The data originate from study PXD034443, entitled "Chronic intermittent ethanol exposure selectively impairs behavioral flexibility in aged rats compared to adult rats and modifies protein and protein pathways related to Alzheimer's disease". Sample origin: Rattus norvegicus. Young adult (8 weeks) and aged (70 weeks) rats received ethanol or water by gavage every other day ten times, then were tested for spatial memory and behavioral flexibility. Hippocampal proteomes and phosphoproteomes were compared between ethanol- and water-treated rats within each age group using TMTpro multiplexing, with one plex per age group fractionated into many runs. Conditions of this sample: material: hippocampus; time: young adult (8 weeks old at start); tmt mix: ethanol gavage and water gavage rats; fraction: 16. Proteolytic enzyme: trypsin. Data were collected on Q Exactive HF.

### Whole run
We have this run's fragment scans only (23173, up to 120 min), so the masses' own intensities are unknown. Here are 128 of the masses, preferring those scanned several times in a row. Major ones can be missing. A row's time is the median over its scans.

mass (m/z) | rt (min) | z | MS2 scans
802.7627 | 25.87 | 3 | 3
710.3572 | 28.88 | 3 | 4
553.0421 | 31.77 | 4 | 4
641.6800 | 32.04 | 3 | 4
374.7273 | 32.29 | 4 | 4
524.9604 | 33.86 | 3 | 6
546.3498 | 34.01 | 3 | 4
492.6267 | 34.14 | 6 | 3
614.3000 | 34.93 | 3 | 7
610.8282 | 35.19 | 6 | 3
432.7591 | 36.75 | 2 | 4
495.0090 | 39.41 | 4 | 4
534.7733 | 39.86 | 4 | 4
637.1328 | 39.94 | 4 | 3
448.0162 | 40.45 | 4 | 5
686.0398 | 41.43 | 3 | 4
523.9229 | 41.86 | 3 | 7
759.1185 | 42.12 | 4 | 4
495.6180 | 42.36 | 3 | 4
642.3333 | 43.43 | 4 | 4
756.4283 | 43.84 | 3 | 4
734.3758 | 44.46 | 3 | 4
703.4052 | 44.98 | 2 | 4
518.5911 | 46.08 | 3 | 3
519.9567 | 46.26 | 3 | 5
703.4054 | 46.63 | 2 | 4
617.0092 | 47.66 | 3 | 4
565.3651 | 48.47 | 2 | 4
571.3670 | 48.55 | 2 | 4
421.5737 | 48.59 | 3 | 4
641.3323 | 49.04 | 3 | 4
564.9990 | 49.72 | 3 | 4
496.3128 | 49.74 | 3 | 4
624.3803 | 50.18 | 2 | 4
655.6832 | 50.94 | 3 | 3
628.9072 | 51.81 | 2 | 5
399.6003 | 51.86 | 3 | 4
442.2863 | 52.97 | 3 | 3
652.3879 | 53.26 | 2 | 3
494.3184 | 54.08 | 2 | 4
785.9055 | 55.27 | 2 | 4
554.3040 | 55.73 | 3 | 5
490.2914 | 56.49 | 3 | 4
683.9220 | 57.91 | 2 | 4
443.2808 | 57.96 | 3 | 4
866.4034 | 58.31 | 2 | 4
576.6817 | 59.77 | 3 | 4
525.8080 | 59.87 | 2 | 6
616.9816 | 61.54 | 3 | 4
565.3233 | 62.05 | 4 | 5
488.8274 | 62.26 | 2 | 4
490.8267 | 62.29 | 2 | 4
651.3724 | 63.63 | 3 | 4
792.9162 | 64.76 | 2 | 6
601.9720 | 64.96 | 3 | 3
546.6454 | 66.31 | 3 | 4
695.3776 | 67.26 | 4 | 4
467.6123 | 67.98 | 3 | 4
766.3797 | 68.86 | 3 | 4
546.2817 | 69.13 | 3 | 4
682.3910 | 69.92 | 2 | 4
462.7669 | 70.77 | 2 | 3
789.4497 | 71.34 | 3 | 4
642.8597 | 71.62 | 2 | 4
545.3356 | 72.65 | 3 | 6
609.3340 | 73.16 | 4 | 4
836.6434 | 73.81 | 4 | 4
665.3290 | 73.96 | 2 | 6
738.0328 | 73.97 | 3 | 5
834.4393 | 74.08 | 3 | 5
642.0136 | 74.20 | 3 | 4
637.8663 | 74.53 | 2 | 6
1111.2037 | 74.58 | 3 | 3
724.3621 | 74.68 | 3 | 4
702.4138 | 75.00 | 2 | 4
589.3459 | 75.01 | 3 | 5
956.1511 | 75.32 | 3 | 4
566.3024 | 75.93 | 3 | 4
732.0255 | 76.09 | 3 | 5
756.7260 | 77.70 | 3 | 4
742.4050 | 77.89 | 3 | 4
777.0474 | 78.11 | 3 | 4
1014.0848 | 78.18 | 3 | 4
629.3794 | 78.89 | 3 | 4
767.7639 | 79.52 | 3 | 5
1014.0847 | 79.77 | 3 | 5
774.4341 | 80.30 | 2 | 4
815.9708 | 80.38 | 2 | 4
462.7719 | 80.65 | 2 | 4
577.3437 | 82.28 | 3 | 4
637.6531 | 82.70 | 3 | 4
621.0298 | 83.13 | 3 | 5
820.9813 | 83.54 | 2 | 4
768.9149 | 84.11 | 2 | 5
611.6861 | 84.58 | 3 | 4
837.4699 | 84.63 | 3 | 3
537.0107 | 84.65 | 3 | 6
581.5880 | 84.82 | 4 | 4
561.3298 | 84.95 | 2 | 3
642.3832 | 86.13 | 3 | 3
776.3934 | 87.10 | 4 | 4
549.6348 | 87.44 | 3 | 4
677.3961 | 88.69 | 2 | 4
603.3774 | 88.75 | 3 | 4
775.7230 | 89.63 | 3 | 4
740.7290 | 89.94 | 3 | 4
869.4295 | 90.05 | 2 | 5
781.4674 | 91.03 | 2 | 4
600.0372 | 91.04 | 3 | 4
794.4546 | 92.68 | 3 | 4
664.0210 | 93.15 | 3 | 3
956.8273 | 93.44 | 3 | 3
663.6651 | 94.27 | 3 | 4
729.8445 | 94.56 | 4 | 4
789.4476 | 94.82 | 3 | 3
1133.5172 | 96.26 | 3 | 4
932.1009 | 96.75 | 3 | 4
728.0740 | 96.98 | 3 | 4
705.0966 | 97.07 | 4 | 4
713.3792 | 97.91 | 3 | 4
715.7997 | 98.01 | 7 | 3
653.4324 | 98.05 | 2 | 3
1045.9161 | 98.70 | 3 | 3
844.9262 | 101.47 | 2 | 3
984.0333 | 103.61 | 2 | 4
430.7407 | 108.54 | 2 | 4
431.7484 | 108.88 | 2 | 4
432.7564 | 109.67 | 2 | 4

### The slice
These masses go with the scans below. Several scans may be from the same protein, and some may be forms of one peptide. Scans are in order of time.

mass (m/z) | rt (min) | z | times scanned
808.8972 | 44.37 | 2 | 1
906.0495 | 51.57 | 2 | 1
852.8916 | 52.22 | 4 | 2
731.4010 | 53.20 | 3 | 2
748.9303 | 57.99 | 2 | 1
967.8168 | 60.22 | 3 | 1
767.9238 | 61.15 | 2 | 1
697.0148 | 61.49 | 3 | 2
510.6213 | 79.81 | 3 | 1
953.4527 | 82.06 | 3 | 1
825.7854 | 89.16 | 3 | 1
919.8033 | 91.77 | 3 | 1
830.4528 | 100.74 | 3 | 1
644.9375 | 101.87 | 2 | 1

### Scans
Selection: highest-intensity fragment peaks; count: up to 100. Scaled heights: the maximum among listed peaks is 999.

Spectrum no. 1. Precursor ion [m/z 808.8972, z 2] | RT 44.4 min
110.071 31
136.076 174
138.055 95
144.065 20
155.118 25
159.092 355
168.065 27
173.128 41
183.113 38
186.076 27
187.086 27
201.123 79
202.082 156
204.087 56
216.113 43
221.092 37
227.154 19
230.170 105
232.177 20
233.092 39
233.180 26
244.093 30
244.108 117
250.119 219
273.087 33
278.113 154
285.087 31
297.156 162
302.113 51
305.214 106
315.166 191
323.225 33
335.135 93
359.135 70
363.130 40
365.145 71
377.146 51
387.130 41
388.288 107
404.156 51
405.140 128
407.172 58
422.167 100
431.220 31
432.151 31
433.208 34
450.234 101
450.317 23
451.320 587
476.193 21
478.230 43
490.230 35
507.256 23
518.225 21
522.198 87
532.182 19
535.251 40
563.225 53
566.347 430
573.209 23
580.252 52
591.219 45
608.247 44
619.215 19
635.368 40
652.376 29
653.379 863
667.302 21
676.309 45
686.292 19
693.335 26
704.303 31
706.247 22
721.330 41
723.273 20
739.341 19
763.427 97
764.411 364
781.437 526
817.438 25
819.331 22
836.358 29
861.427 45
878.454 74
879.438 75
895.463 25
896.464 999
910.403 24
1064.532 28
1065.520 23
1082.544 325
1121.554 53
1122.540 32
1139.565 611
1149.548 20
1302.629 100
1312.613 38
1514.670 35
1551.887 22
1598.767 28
What each peak is:
451.320 y1
566.347 y2
653.379 y3
781.437 y4
896.464 y5
1082.544 y6
1139.565 y7
1302.629 y8
201.123 b2
315.166 b3
478.230 b4
535.251 b5
721.330 b6
836.358 b7
635.368 y3-H2O
763.427 y4-H2O
764.411 y4-NH3
878.454 y5-H2O
879.438 y5-NH3
1064.532 y6-H2O
1065.520 y6-NH3
1121.554 y7-H2O
1122.540 y7-NH3
183.113 b2-H2O
297.156 b3-H2O
518.225 b5-NH3
704.303 b6-NH3
819.331 b7-NH3
173.128 a2
450.234 a4
507.256 a5
693.335 a6
202.082 internal SN
216.113 internal GW-CO
221.092 internal YG
244.093 internal DQ
244.108 internal GW
250.119 internal NY-CO
278.113 internal NY
302.113 internal WD
335.135 internal NYG
359.135 internal GWD
365.145 internal SNY
407.172 internal YGW
422.167 internal SNYG
522.198 internal YGWD
136.076 imm Y
159.092 imm W
305.214 tag ion
Assignment: ISNYGWDQSDK(+304.21) (secure)
Source protein: Calcyclin-binding protein (Cacybp, Q6AYK6)

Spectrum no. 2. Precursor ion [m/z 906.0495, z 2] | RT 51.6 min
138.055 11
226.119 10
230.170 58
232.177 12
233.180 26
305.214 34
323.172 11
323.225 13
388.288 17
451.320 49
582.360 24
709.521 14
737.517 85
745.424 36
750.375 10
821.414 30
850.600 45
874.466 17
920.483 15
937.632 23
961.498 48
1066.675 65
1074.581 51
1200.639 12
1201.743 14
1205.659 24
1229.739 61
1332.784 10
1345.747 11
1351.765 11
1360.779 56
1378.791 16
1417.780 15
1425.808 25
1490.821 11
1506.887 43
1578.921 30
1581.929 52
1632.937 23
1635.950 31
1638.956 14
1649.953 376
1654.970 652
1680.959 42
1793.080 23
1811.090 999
What each peak is:
451.320 y1
582.360 y2
745.424 y3
874.466 y4
961.498 y5
1074.581 y6
737.517 b1
850.600 b2
937.632 b3
1066.675 b4
1229.739 b5
1360.779 b6
709.521 a1
1201.743 a5
1332.784 a6
1811.090 prec
305.214 tag ion
Assignment: (+304.21)-K(+304.21)LSEYMK(+304.21) (secure)
Source protein: Protein RUFY3 (Rufy3, Q5FVJ0)

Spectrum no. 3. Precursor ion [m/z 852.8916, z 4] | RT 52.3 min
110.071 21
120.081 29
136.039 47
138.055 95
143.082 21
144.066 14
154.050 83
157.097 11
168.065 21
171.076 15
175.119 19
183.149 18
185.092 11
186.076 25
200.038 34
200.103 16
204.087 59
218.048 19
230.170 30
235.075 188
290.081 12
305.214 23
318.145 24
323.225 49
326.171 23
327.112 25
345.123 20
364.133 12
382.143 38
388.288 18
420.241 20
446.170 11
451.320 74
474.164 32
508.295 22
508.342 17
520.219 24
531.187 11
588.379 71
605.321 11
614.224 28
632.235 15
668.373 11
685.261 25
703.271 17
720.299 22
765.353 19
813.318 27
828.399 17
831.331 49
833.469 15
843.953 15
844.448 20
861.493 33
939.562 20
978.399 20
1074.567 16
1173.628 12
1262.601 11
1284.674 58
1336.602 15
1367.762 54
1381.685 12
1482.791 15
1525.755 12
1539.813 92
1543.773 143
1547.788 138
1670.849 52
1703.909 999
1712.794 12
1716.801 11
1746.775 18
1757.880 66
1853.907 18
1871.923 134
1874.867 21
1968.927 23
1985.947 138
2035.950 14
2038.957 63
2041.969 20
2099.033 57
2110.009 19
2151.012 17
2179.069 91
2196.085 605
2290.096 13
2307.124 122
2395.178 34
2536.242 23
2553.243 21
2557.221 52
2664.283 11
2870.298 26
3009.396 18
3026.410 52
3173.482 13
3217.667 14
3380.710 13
What each peak is:
451.320 y1
588.379 y2
861.493 y4
2870.298 y23
1874.867 y14-H2O
110.071 imm H
120.081 imm F
305.214 tag ion
Assignment: (+304.21)-SM(+15.99)FPSC(+57.02)EGTAQPLDNSMGDSDC(+57.02)LHK(+304.21) (uncertain); (+304.21)-SMFPSC(+57.02)EGTAQPLDNSM(+15.99)GDSDC(+57.02)LHK(+304.21) (outside chance)
Source protein: Cannabinoid receptor 1 (Cnr1, P20272), if the peptide is right

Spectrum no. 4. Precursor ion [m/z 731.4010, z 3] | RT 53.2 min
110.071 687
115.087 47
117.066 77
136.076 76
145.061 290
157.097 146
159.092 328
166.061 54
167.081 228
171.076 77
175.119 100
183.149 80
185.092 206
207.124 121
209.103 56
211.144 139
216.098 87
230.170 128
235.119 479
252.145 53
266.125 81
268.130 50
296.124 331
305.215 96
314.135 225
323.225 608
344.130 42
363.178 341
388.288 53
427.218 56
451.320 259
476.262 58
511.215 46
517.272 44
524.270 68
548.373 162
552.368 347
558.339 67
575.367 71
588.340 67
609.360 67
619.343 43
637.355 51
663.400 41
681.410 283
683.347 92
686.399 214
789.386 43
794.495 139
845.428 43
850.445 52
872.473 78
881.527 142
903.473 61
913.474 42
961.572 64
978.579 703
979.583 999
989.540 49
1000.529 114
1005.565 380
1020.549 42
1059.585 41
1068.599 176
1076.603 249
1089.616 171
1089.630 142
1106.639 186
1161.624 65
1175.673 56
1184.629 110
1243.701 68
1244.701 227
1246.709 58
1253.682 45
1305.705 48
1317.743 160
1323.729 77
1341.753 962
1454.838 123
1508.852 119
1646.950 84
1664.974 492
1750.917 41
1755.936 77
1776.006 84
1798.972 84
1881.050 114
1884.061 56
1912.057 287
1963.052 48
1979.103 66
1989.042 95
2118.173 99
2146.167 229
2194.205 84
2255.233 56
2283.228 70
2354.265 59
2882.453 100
What each peak is:
451.320 y1
552.368 y2
681.410 y3
794.495 y4
881.527 y5
978.579 y6
1106.639 y7
1243.701 y8
145.061 b2
216.098 b3
663.400 y3-H2O
1089.616 y7-NH3
1323.729 y9-NH3
1646.950 y12-NH3
511.215 b6-H2O
117.066 a2
296.124 internal PSE-H2O
314.135 internal PSE
363.178 internal PHQ
427.218 internal SEPL
476.262 internal LPHQ
524.270 internal PSEPL
558.339 internal PLLPH
637.355 internal PSEPLL
686.399 internal PLLPHQ
110.071 imm H
305.215 tag ion
Assignment: SGAPSEPLLPHQPSLETK(+304.21) (secure)
Source protein: Band 3 anion transport protein (Slc4a1, P23562)

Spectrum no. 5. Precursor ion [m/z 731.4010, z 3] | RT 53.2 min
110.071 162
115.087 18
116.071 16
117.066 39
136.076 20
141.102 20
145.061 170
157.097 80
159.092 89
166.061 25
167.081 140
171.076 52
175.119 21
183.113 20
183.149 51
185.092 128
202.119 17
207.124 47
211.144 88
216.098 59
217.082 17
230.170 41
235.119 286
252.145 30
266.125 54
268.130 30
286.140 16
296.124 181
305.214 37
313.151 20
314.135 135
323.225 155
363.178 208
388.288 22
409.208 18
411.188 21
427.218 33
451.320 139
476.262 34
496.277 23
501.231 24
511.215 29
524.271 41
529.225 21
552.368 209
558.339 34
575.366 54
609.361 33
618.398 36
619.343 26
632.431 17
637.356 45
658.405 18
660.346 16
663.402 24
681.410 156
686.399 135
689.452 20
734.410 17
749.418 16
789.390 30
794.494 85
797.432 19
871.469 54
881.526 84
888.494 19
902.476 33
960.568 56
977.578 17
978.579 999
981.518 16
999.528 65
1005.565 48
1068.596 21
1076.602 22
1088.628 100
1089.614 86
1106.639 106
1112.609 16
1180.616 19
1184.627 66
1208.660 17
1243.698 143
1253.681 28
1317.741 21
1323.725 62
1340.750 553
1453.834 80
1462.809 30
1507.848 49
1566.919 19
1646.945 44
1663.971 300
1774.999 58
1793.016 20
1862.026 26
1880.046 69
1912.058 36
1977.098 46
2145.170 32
Same precursor as scan 4 and at about the same time. Recurring here: that scan's y1, y2, y3, y4, y5, y6, y7 and y8.
What each peak is:
451.320 y1
552.368 y2
681.410 y3
794.494 y4
881.526 y5
978.579 y6
1106.639 y7
1243.698 y8
1340.750 y9
1453.834 y10
1566.919 y11
1663.971 y12
1793.016 y13
1880.046 y14
1977.098 y15
145.061 b2
216.098 b3
313.151 b4
529.225 b6
663.402 y3-H2O
960.568 y6-H2O
1088.628 y7-H2O
1089.614 y7-NH3
1323.725 y9-NH3
1646.945 y12-NH3
1774.999 y13-H2O
888.494 y13-NH3^2
1862.026 y14-H2O
511.215 b6-H2O
117.066 a2
501.231 a6
157.097 internal PS-CO
167.081 internal PS-H2O
183.149 internal PL-CO
185.092 internal PS
207.124 internal PH-CO
211.144 internal PL
217.082 internal SE
235.119 internal PH
266.125 internal HQ
296.124 internal PSE-H2O
314.135 internal PSE
363.178 internal PHQ
411.188 internal PSEP
427.218 internal SEPL
476.262 internal LPHQ
524.271 internal PSEPL
558.339 internal PLLPH
637.356 internal PSEPLL
660.346 internal PHQPSL
686.399 internal PLLPHQ
110.071 imm H
305.214 tag ion
Assignment: SGAPSEPLLPHQPSLETK(+304.21) (secure)
Source protein: Band 3 anion transport protein (Slc4a1, P23562)

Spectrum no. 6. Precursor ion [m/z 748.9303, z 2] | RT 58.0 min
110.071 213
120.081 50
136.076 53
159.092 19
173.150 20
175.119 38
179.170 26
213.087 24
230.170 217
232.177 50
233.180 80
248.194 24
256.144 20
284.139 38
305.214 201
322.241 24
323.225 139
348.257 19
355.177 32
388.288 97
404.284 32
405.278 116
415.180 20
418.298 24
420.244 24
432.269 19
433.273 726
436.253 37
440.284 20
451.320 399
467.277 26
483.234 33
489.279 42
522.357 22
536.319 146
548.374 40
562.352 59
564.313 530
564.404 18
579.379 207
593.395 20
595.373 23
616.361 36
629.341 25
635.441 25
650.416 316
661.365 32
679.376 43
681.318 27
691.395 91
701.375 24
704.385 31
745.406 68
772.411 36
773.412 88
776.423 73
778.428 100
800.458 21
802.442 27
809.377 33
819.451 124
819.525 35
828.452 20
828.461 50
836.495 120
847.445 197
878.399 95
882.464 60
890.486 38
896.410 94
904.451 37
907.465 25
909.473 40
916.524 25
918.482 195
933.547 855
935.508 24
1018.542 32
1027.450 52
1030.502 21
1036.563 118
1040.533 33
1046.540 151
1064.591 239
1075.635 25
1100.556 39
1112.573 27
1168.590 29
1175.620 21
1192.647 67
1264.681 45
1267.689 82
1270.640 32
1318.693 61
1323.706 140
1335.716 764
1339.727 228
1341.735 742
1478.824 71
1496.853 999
What each peak is:
451.320 y1
579.379 y2
650.416 y3
836.495 y4
933.547 y5
467.277 y5^2
1064.591 y6
433.273 b1
564.313 b2
661.365 b3
847.445 b4
918.482 b5
1046.540 b6
562.352 y2-NH3
916.524 y5-NH3
405.278 a1
536.319 a2
819.451 a4
890.486 a5
1018.542 a6
1496.853 prec
355.177 internal PWA
415.180 internal MPW
483.234 internal PWAQ
159.092 imm W
305.214 tag ion
Assignment: (+304.21)-QMPWAQK(+304.21) (secure)
Source protein: Maleylacetoacetate isomerase (Gstz1, P57113)

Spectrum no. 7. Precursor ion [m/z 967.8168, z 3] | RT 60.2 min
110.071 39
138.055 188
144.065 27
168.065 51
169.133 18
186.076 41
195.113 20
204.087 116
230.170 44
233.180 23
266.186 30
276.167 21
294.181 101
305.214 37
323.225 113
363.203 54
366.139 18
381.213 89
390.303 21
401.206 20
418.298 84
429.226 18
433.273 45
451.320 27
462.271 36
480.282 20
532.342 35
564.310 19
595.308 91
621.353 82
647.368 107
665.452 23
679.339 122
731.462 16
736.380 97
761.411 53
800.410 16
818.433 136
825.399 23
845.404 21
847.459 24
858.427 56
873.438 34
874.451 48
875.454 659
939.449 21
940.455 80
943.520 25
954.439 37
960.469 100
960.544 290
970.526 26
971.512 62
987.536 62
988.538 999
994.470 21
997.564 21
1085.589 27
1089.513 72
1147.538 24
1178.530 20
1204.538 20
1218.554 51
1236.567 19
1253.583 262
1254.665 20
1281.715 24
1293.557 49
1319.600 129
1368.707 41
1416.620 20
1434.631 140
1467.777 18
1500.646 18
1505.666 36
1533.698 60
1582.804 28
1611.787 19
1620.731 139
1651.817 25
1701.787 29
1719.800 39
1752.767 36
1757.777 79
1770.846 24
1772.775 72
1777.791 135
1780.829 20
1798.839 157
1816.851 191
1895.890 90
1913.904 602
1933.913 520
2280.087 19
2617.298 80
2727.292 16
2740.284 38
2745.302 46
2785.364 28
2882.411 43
What each peak is: no ion series assigned
Assignment: not identified

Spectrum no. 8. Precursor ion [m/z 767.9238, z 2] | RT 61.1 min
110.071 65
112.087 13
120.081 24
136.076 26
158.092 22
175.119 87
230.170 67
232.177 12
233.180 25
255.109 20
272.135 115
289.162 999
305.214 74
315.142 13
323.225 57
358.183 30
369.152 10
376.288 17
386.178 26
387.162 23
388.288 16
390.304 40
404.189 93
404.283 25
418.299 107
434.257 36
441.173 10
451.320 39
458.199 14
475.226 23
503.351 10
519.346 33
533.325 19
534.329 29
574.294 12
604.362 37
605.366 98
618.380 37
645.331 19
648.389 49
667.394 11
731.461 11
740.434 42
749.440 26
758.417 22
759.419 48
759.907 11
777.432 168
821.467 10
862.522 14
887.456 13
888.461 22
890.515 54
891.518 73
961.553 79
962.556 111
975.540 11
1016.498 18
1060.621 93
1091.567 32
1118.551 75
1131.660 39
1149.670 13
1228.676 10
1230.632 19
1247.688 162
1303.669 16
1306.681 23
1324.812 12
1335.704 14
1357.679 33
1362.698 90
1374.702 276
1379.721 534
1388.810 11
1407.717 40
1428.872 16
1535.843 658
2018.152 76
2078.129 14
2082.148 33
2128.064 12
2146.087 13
What each peak is:
175.119 y1
289.162 y2
404.189 y3
475.226 y4
574.294 y5
645.331 y6
758.417 y7
887.456 y8
1016.498 y9
418.299 b1
519.346 b2
648.389 b3
777.432 b4
890.515 b5
961.553 b6
1060.621 b7
1131.660 b8
158.092 y1-NH3
272.135 y2-NH3
386.178 y3-H2O
387.162 y3-NH3
458.199 y4-NH3
1228.676 b9-H2O
390.304 a1
749.440 a4
862.522 a5
112.087 imm R-NH3
305.214 tag ion
Assignment: (+304.21)-LTEELAVAN(+0.98)NR (secure)
Source protein: Protein RUFY3 (Rufy3, Q5FVJ0)

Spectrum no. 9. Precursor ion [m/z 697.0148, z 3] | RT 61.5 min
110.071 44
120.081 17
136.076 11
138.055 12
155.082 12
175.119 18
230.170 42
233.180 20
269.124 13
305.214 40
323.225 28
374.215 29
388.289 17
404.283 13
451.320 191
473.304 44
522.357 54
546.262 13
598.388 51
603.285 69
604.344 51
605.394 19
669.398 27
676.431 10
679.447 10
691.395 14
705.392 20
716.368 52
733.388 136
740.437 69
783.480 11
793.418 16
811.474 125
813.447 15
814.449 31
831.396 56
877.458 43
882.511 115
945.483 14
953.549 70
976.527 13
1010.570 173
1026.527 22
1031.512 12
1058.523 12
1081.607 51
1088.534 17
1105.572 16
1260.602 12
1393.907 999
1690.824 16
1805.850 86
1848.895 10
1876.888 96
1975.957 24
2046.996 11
What each peak is:
175.119 y1
374.215 y4
546.262 y6
603.285 y7
716.368 y8
831.396 y9
1031.512 y11
1088.534 y12
473.304 b2
604.344 b3
733.388 b4
1058.523 b8
705.392 a4
305.214 tag ion
Assignment: (+304.21)-PAMEPGNGSLDLGGDAAGR (secure)
Source protein: Heterogeneous nuclear ribonucleoprotein U (Hnrnpu, Q6IMY8)

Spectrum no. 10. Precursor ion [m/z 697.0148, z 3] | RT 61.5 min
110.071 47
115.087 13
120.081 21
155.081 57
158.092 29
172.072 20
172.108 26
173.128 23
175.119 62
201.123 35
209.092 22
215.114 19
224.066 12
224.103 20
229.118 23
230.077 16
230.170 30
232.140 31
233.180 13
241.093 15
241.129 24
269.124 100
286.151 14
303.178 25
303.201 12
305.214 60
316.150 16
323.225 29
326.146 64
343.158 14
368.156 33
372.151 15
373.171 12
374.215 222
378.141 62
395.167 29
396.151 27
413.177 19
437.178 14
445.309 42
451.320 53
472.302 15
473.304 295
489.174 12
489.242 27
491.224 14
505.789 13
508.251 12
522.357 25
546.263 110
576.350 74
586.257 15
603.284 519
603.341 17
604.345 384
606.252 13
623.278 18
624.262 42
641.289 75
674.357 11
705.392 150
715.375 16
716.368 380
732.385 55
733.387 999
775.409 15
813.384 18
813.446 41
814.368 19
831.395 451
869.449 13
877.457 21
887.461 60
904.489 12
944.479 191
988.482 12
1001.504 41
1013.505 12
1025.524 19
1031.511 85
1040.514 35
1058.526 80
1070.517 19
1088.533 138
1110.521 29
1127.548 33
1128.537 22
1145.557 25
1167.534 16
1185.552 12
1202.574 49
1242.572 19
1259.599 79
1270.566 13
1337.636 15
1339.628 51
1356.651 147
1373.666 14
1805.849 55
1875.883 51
Same precursor as scan 9 and at about the same time. The peaks in common include scan 9's y1, y4, y6, y7, y8, y9, y11 and y12.
What each peak is:
175.119 y1
232.140 y2
303.178 y3
374.215 y4
489.242 y5
546.263 y6
603.284 y7
716.368 y8
831.395 y9
944.479 y10
1031.511 y11
1088.533 y12
1202.574 y13
1259.599 y14
1356.651 y15
473.304 b2
604.345 b3
733.387 b4
887.461 b6
1001.504 b7
1058.526 b8
1145.557 b9
1373.666 b11
158.092 y1-NH3
215.114 y2-NH3
286.151 y3-NH3
586.257 y7-NH3
813.384 y9-H2O
814.368 y9-NH3
1013.505 y11-H2O
1070.517 y12-H2O
1185.552 y13-NH3
1242.572 y14-NH3
1339.628 y15-NH3
715.375 b4-H2O
869.449 b6-H2O
1040.514 b8-H2O
1127.548 b9-H2O
1128.537 b9-NH3
445.309 a2
576.350 a3
705.392 a4
155.081 internal PG
172.072 internal GN
173.128 internal SL-CO
201.123 internal SL
229.118 internal LD
230.077 internal GGD
269.124 internal PGN
316.150 internal SLD
326.146 internal PGNG
373.171 internal GSLD
413.177 internal PGNGS
305.214 tag ion
Assignment: (+304.21)-PAMEPGNGSLDLGGDAAGR (secure)
Source protein: Heterogeneous nuclear ribonucleoprotein U (Hnrnpu, Q6IMY8)

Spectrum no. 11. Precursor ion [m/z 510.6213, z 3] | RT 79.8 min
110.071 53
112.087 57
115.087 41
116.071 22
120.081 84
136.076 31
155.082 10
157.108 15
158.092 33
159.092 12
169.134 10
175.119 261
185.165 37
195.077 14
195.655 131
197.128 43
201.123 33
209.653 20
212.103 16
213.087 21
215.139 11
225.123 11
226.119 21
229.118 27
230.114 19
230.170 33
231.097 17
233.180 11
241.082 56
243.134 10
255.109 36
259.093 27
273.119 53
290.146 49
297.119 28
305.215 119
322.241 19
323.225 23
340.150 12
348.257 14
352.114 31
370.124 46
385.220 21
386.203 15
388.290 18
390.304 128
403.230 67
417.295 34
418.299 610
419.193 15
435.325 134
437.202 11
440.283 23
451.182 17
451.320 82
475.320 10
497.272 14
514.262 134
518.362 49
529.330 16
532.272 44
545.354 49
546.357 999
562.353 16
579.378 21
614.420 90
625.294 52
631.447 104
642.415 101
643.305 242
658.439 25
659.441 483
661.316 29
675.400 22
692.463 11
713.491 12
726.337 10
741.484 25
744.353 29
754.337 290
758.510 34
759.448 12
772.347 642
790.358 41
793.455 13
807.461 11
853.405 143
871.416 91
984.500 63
What each peak is: no ion series assigned
Assignment: no confident match

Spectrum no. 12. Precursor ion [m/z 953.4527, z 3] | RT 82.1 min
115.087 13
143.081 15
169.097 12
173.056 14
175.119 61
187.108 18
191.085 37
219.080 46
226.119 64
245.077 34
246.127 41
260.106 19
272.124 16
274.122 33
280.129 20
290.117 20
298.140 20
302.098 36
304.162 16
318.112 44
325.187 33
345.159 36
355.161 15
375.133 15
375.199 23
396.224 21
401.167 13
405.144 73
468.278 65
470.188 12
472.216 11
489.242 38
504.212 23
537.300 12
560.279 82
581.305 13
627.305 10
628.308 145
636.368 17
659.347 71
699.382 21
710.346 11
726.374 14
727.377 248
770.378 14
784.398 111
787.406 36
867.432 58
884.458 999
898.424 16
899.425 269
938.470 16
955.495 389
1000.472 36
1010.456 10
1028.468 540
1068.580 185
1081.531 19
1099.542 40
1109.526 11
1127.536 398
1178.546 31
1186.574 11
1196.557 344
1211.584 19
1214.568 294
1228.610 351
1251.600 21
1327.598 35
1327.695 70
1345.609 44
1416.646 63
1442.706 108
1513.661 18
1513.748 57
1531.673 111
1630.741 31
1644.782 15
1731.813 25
What each peak is:
175.119 y1
304.162 y2
375.199 y3
489.242 y4
560.279 y5
659.347 y6
787.406 y7
884.458 y8
955.495 y9
1068.580 y10
1228.610 y11
1442.706 y13
1513.748 y14
1644.782 y15
1731.813 y16
468.278 b1
628.308 b2
727.377 b3
784.398 b4
899.425 b5
1028.468 b6
1127.536 b7
1214.568 b8
1345.609 b9
1416.646 b10
1531.673 b11
1630.741 b12
472.216 y4-NH3
770.378 y7-NH3
867.432 y8-NH3
938.470 y9-NH3
1211.584 y11-NH3
1010.456 b6-H2O
1109.526 b7-H2O
1196.557 b8-H2O
1327.598 b9-H2O
1513.661 b11-H2O
699.382 a3
1000.472 a6
1099.542 a7
1186.574 a8
169.097 internal AP
173.056 internal GD
187.108 internal VS
191.085 internal SM-CO
219.080 internal SM
226.119 internal PQ
245.077 internal DE
246.127 internal C(+57.02)L-CO
260.106 internal C(+57.02)V
272.124 internal VGD
274.122 internal C(+57.02)L
290.117 internal SMA
302.098 internal GDE
318.112 internal MAD
325.187 internal PQV
345.159 internal C(+57.02)LA
375.133 internal DVC(+57.02)
396.224 internal APQV
401.167 internal VGDE
405.144 internal SMAD
581.305 internal PQVANA
Assignment: (+304.21)-YC(+57.02)VGDEVSMADVC(+57.02)LAPQVANAER (secure)
Source protein: Maleylacetoacetate isomerase (Gstz1, P57113)

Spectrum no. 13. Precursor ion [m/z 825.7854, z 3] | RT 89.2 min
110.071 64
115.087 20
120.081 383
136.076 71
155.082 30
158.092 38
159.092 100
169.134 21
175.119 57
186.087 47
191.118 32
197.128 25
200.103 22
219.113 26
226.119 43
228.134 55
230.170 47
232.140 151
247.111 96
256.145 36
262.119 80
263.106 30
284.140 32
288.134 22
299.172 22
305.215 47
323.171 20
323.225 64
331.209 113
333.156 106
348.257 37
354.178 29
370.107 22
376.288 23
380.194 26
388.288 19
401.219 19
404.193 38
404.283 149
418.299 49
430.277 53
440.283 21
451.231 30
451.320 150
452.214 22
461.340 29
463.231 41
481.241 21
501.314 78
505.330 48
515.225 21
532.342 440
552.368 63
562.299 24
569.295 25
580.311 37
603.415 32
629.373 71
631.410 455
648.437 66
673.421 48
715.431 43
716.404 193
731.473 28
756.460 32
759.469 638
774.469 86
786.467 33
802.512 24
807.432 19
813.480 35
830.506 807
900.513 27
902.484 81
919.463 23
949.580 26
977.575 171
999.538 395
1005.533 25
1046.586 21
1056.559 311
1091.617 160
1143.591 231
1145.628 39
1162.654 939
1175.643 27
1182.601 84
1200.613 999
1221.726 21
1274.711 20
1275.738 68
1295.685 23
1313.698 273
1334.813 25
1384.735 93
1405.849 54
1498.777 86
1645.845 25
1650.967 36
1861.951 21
What each peak is:
175.119 y1
232.140 y2
331.209 y3
430.277 y4
501.314 y5
629.373 y6
716.404 y7
902.484 y8
999.538 y9
1056.559 y10
1143.591 y11
1200.613 y12
1313.698 y13
1384.735 y14
1498.777 y15
1645.845 y16
404.283 b1
532.342 b2
631.410 b3
759.469 b4
830.506 b5
977.575 b6
1091.617 b7
1162.654 b8
1275.738 b9
158.092 y1-NH3
1182.601 y12-H2O
1295.685 y13-H2O
813.480 b5-NH3
1145.628 b8-NH3
376.288 a1
603.415 a3
731.473 a4
802.512 a5
949.580 a6
155.082 internal GP
186.087 internal NA
191.118 internal AF-CO
200.103 internal QA
219.113 internal AF
228.134 internal QV
256.145 internal PW-CO
262.119 internal FN
284.140 internal PW
299.172 internal VQA
333.156 internal AFN
404.193 internal AFNA
120.081 imm F
159.092 imm W
305.215 tag ion
Assignment: (+304.21)-VQVQAFNAIGSGPWSQAVVGR (secure)
Source protein: Sidekick cell adhesion molecule 2 (Sdk2, A0A0G2K999)

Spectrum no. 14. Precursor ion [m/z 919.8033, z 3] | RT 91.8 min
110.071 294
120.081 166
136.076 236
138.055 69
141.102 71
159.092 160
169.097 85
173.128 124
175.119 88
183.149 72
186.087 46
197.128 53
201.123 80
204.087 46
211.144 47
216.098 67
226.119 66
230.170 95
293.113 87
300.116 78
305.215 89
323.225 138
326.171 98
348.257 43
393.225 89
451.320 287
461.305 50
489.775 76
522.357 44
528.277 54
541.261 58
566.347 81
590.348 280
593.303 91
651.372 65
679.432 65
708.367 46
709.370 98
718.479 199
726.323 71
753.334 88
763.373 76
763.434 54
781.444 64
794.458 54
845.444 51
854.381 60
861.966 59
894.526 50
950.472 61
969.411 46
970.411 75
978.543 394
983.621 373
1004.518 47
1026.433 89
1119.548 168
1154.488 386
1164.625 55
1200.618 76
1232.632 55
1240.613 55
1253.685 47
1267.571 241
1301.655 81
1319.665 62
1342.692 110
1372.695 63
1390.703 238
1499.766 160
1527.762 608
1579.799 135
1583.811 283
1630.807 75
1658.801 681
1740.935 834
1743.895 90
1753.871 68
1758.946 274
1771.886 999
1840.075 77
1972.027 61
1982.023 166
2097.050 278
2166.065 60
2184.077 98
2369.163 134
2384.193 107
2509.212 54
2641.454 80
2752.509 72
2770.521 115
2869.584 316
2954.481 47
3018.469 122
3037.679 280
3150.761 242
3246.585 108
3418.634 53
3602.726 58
What each peak is:
1753.871 y17
461.305 b2
590.348 b3
1004.518 b7
1119.548 b8
1232.632 b9
1319.665 b10
1390.703 b11
1527.762 b12
1658.801 b13
1771.886 b14
1982.023 b16
2097.050 b17
2184.077 b18
2369.163 b20
1301.655 b10-H2O
1372.695 b11-H2O
2166.065 b18-H2O
2509.212 b22-H2O
1499.766 a12
1630.807 a13
1743.895 a14
216.098 internal GAS
326.171 internal VEP
541.261 internal PLDSQ
110.071 imm H
305.215 tag ion
Assignment: (+304.21)-GVEPSTEDLSAHMLPLDSQGASLV (secure)
Source protein: Protein phosphatase 1 regulatory subunit 1A (Ppp1r1a, P19103)

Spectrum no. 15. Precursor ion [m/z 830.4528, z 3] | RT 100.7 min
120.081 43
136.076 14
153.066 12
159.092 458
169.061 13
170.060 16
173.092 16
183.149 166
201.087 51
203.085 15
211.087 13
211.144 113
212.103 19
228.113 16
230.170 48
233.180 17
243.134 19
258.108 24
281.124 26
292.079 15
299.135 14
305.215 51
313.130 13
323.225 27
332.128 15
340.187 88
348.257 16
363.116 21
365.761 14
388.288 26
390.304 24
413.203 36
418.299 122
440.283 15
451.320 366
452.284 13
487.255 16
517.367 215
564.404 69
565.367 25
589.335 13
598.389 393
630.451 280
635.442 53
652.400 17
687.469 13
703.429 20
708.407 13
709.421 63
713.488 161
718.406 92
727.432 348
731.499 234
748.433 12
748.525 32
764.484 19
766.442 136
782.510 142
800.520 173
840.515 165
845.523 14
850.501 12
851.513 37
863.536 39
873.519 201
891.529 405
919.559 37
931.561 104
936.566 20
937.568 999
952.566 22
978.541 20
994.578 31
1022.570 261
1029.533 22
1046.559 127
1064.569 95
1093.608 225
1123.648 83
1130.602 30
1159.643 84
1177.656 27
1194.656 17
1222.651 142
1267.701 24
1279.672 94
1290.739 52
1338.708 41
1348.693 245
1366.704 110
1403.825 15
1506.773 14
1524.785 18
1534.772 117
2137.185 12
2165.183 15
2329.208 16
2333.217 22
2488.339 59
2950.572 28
What each peak is:
451.320 y1
598.389 y2
727.432 y3
840.515 y4
937.568 y5
1123.648 y6
1267.701 y8
418.299 b1
517.367 b2
630.451 b3
731.499 b4
891.529 b5
1022.570 b6
1093.608 b7
1222.651 b8
1279.672 b9
1366.704 b10
709.421 y3-H2O
919.559 y5-H2O
713.488 b4-H2O
873.519 b5-H2O
1348.693 b10-H2O
1534.772 b11-H2O
390.304 a1
863.536 a5
994.578 a6
1194.656 a8
1338.708 a10
173.092 internal AE-CO
183.149 internal PL-CO
201.087 internal AE
203.085 internal MA
211.144 internal PL
243.134 internal LE
258.108 internal AEG
292.079 internal C(+57.02)M
332.128 internal MAE
340.187 internal PLE
363.116 internal C(+57.02)MA
487.255 internal PLEF
120.081 imm F
159.092 imm W
305.215 tag ion
Assignment: (+304.21)-LVLTC(+57.02)MAEGSWPLEFK(+304.21) (secure)
Source protein: Sidekick cell adhesion molecule 2 (Sdk2, A0A0G2K999)

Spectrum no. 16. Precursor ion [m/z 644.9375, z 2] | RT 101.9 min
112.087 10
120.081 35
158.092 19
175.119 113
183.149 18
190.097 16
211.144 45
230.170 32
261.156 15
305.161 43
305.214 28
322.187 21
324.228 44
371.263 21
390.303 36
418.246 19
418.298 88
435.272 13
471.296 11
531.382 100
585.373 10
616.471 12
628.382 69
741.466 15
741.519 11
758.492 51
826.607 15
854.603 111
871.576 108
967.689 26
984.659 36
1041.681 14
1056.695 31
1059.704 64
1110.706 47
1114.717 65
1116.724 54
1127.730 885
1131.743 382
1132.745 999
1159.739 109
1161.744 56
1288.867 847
What each peak is:
175.119 y1
322.187 y2
435.272 y3
758.492 y6
871.576 y7
418.298 b1
531.382 b2
741.519 b4
854.603 b5
967.689 b6
158.092 y1-NH3
305.161 y2-NH3
418.246 y3-NH3
628.382 y5-NH3
741.466 y6-NH3
390.303 a1
616.471 a3
826.607 a5
1288.867 prec
112.087 imm R-NH3
120.081 imm F
305.214 tag ion
Assignment: (+304.21)-LLLPLIFR (secure)
Source protein: Band 3 anion transport protein (Slc4a1, P23562)

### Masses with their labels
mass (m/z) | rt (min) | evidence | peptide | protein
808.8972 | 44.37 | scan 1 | ISNYGWDQSDK(+304.21) | Cacybp
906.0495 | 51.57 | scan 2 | (+304.21)-K(+304.21)LSEYMK(+304.21) | Rufy3
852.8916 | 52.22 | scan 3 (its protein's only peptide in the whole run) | (+304.21)-SM(+15.99)FPSC(+57.02)EGTAQPLDNSMGDSDC(+57.02)LHK(+304.21) (uncertain) | Cnr1, if the peptide is right (rests on one peptide)
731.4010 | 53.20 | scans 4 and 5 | SGAPSEPLLPHQPSLETK(+304.21) | Slc4a1
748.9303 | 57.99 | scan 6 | (+304.21)-QMPWAQK(+304.21) | Gstz1
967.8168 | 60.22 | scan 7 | unlabelled | -
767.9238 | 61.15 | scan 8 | (+304.21)-LTEELAVAN(+0.98)NR | Rufy3
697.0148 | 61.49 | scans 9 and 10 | (+304.21)-PAMEPGNGSLDLGGDAAGR | Hnrnpu
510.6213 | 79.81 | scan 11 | unlabelled | -
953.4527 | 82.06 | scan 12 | (+304.21)-YC(+57.02)VGDEVSMADVC(+57.02)LAPQVANAER | Gstz1
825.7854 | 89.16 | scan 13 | (+304.21)-VQVQAFNAIGSGPWSQAVVGR | Sdk2
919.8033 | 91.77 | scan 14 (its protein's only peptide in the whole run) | (+304.21)-GVEPSTEDLSAHMLPLDSQGASLV | Ppp1r1a (rests on one peptide)
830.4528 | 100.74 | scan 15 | (+304.21)-LVLTC(+57.02)MAEGSWPLEFK(+304.21) | Sdk2
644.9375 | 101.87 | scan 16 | (+304.21)-LLLPLIFR | Slc4a1

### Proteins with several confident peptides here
- Scans 2 and 8: 2 peptides of Protein RUFY3 (Rufy3, Q5FVJ0). These scans cover residues 175-181 and 295-305 of its 469 residues.
- Scans 4, 5 and 16: 2 peptides of Band 3 anion transport protein (Slc4a1, P23562). These scans cover residues 195-212 and 888-895 of its 927 residues.
- Scans 6 and 12: 2 peptides of Maleylacetoacetate isomerase (Gstz1, P57113). These scans cover residues 127-133 and 153-175 of its 216 residues.
- Scans 13 and 15: 2 peptides of Sidekick cell adhesion molecule 2 (Sdk2, A0A0G2K999). These scans cover residues 47-62 and 1176-1196 of its 2175 residues.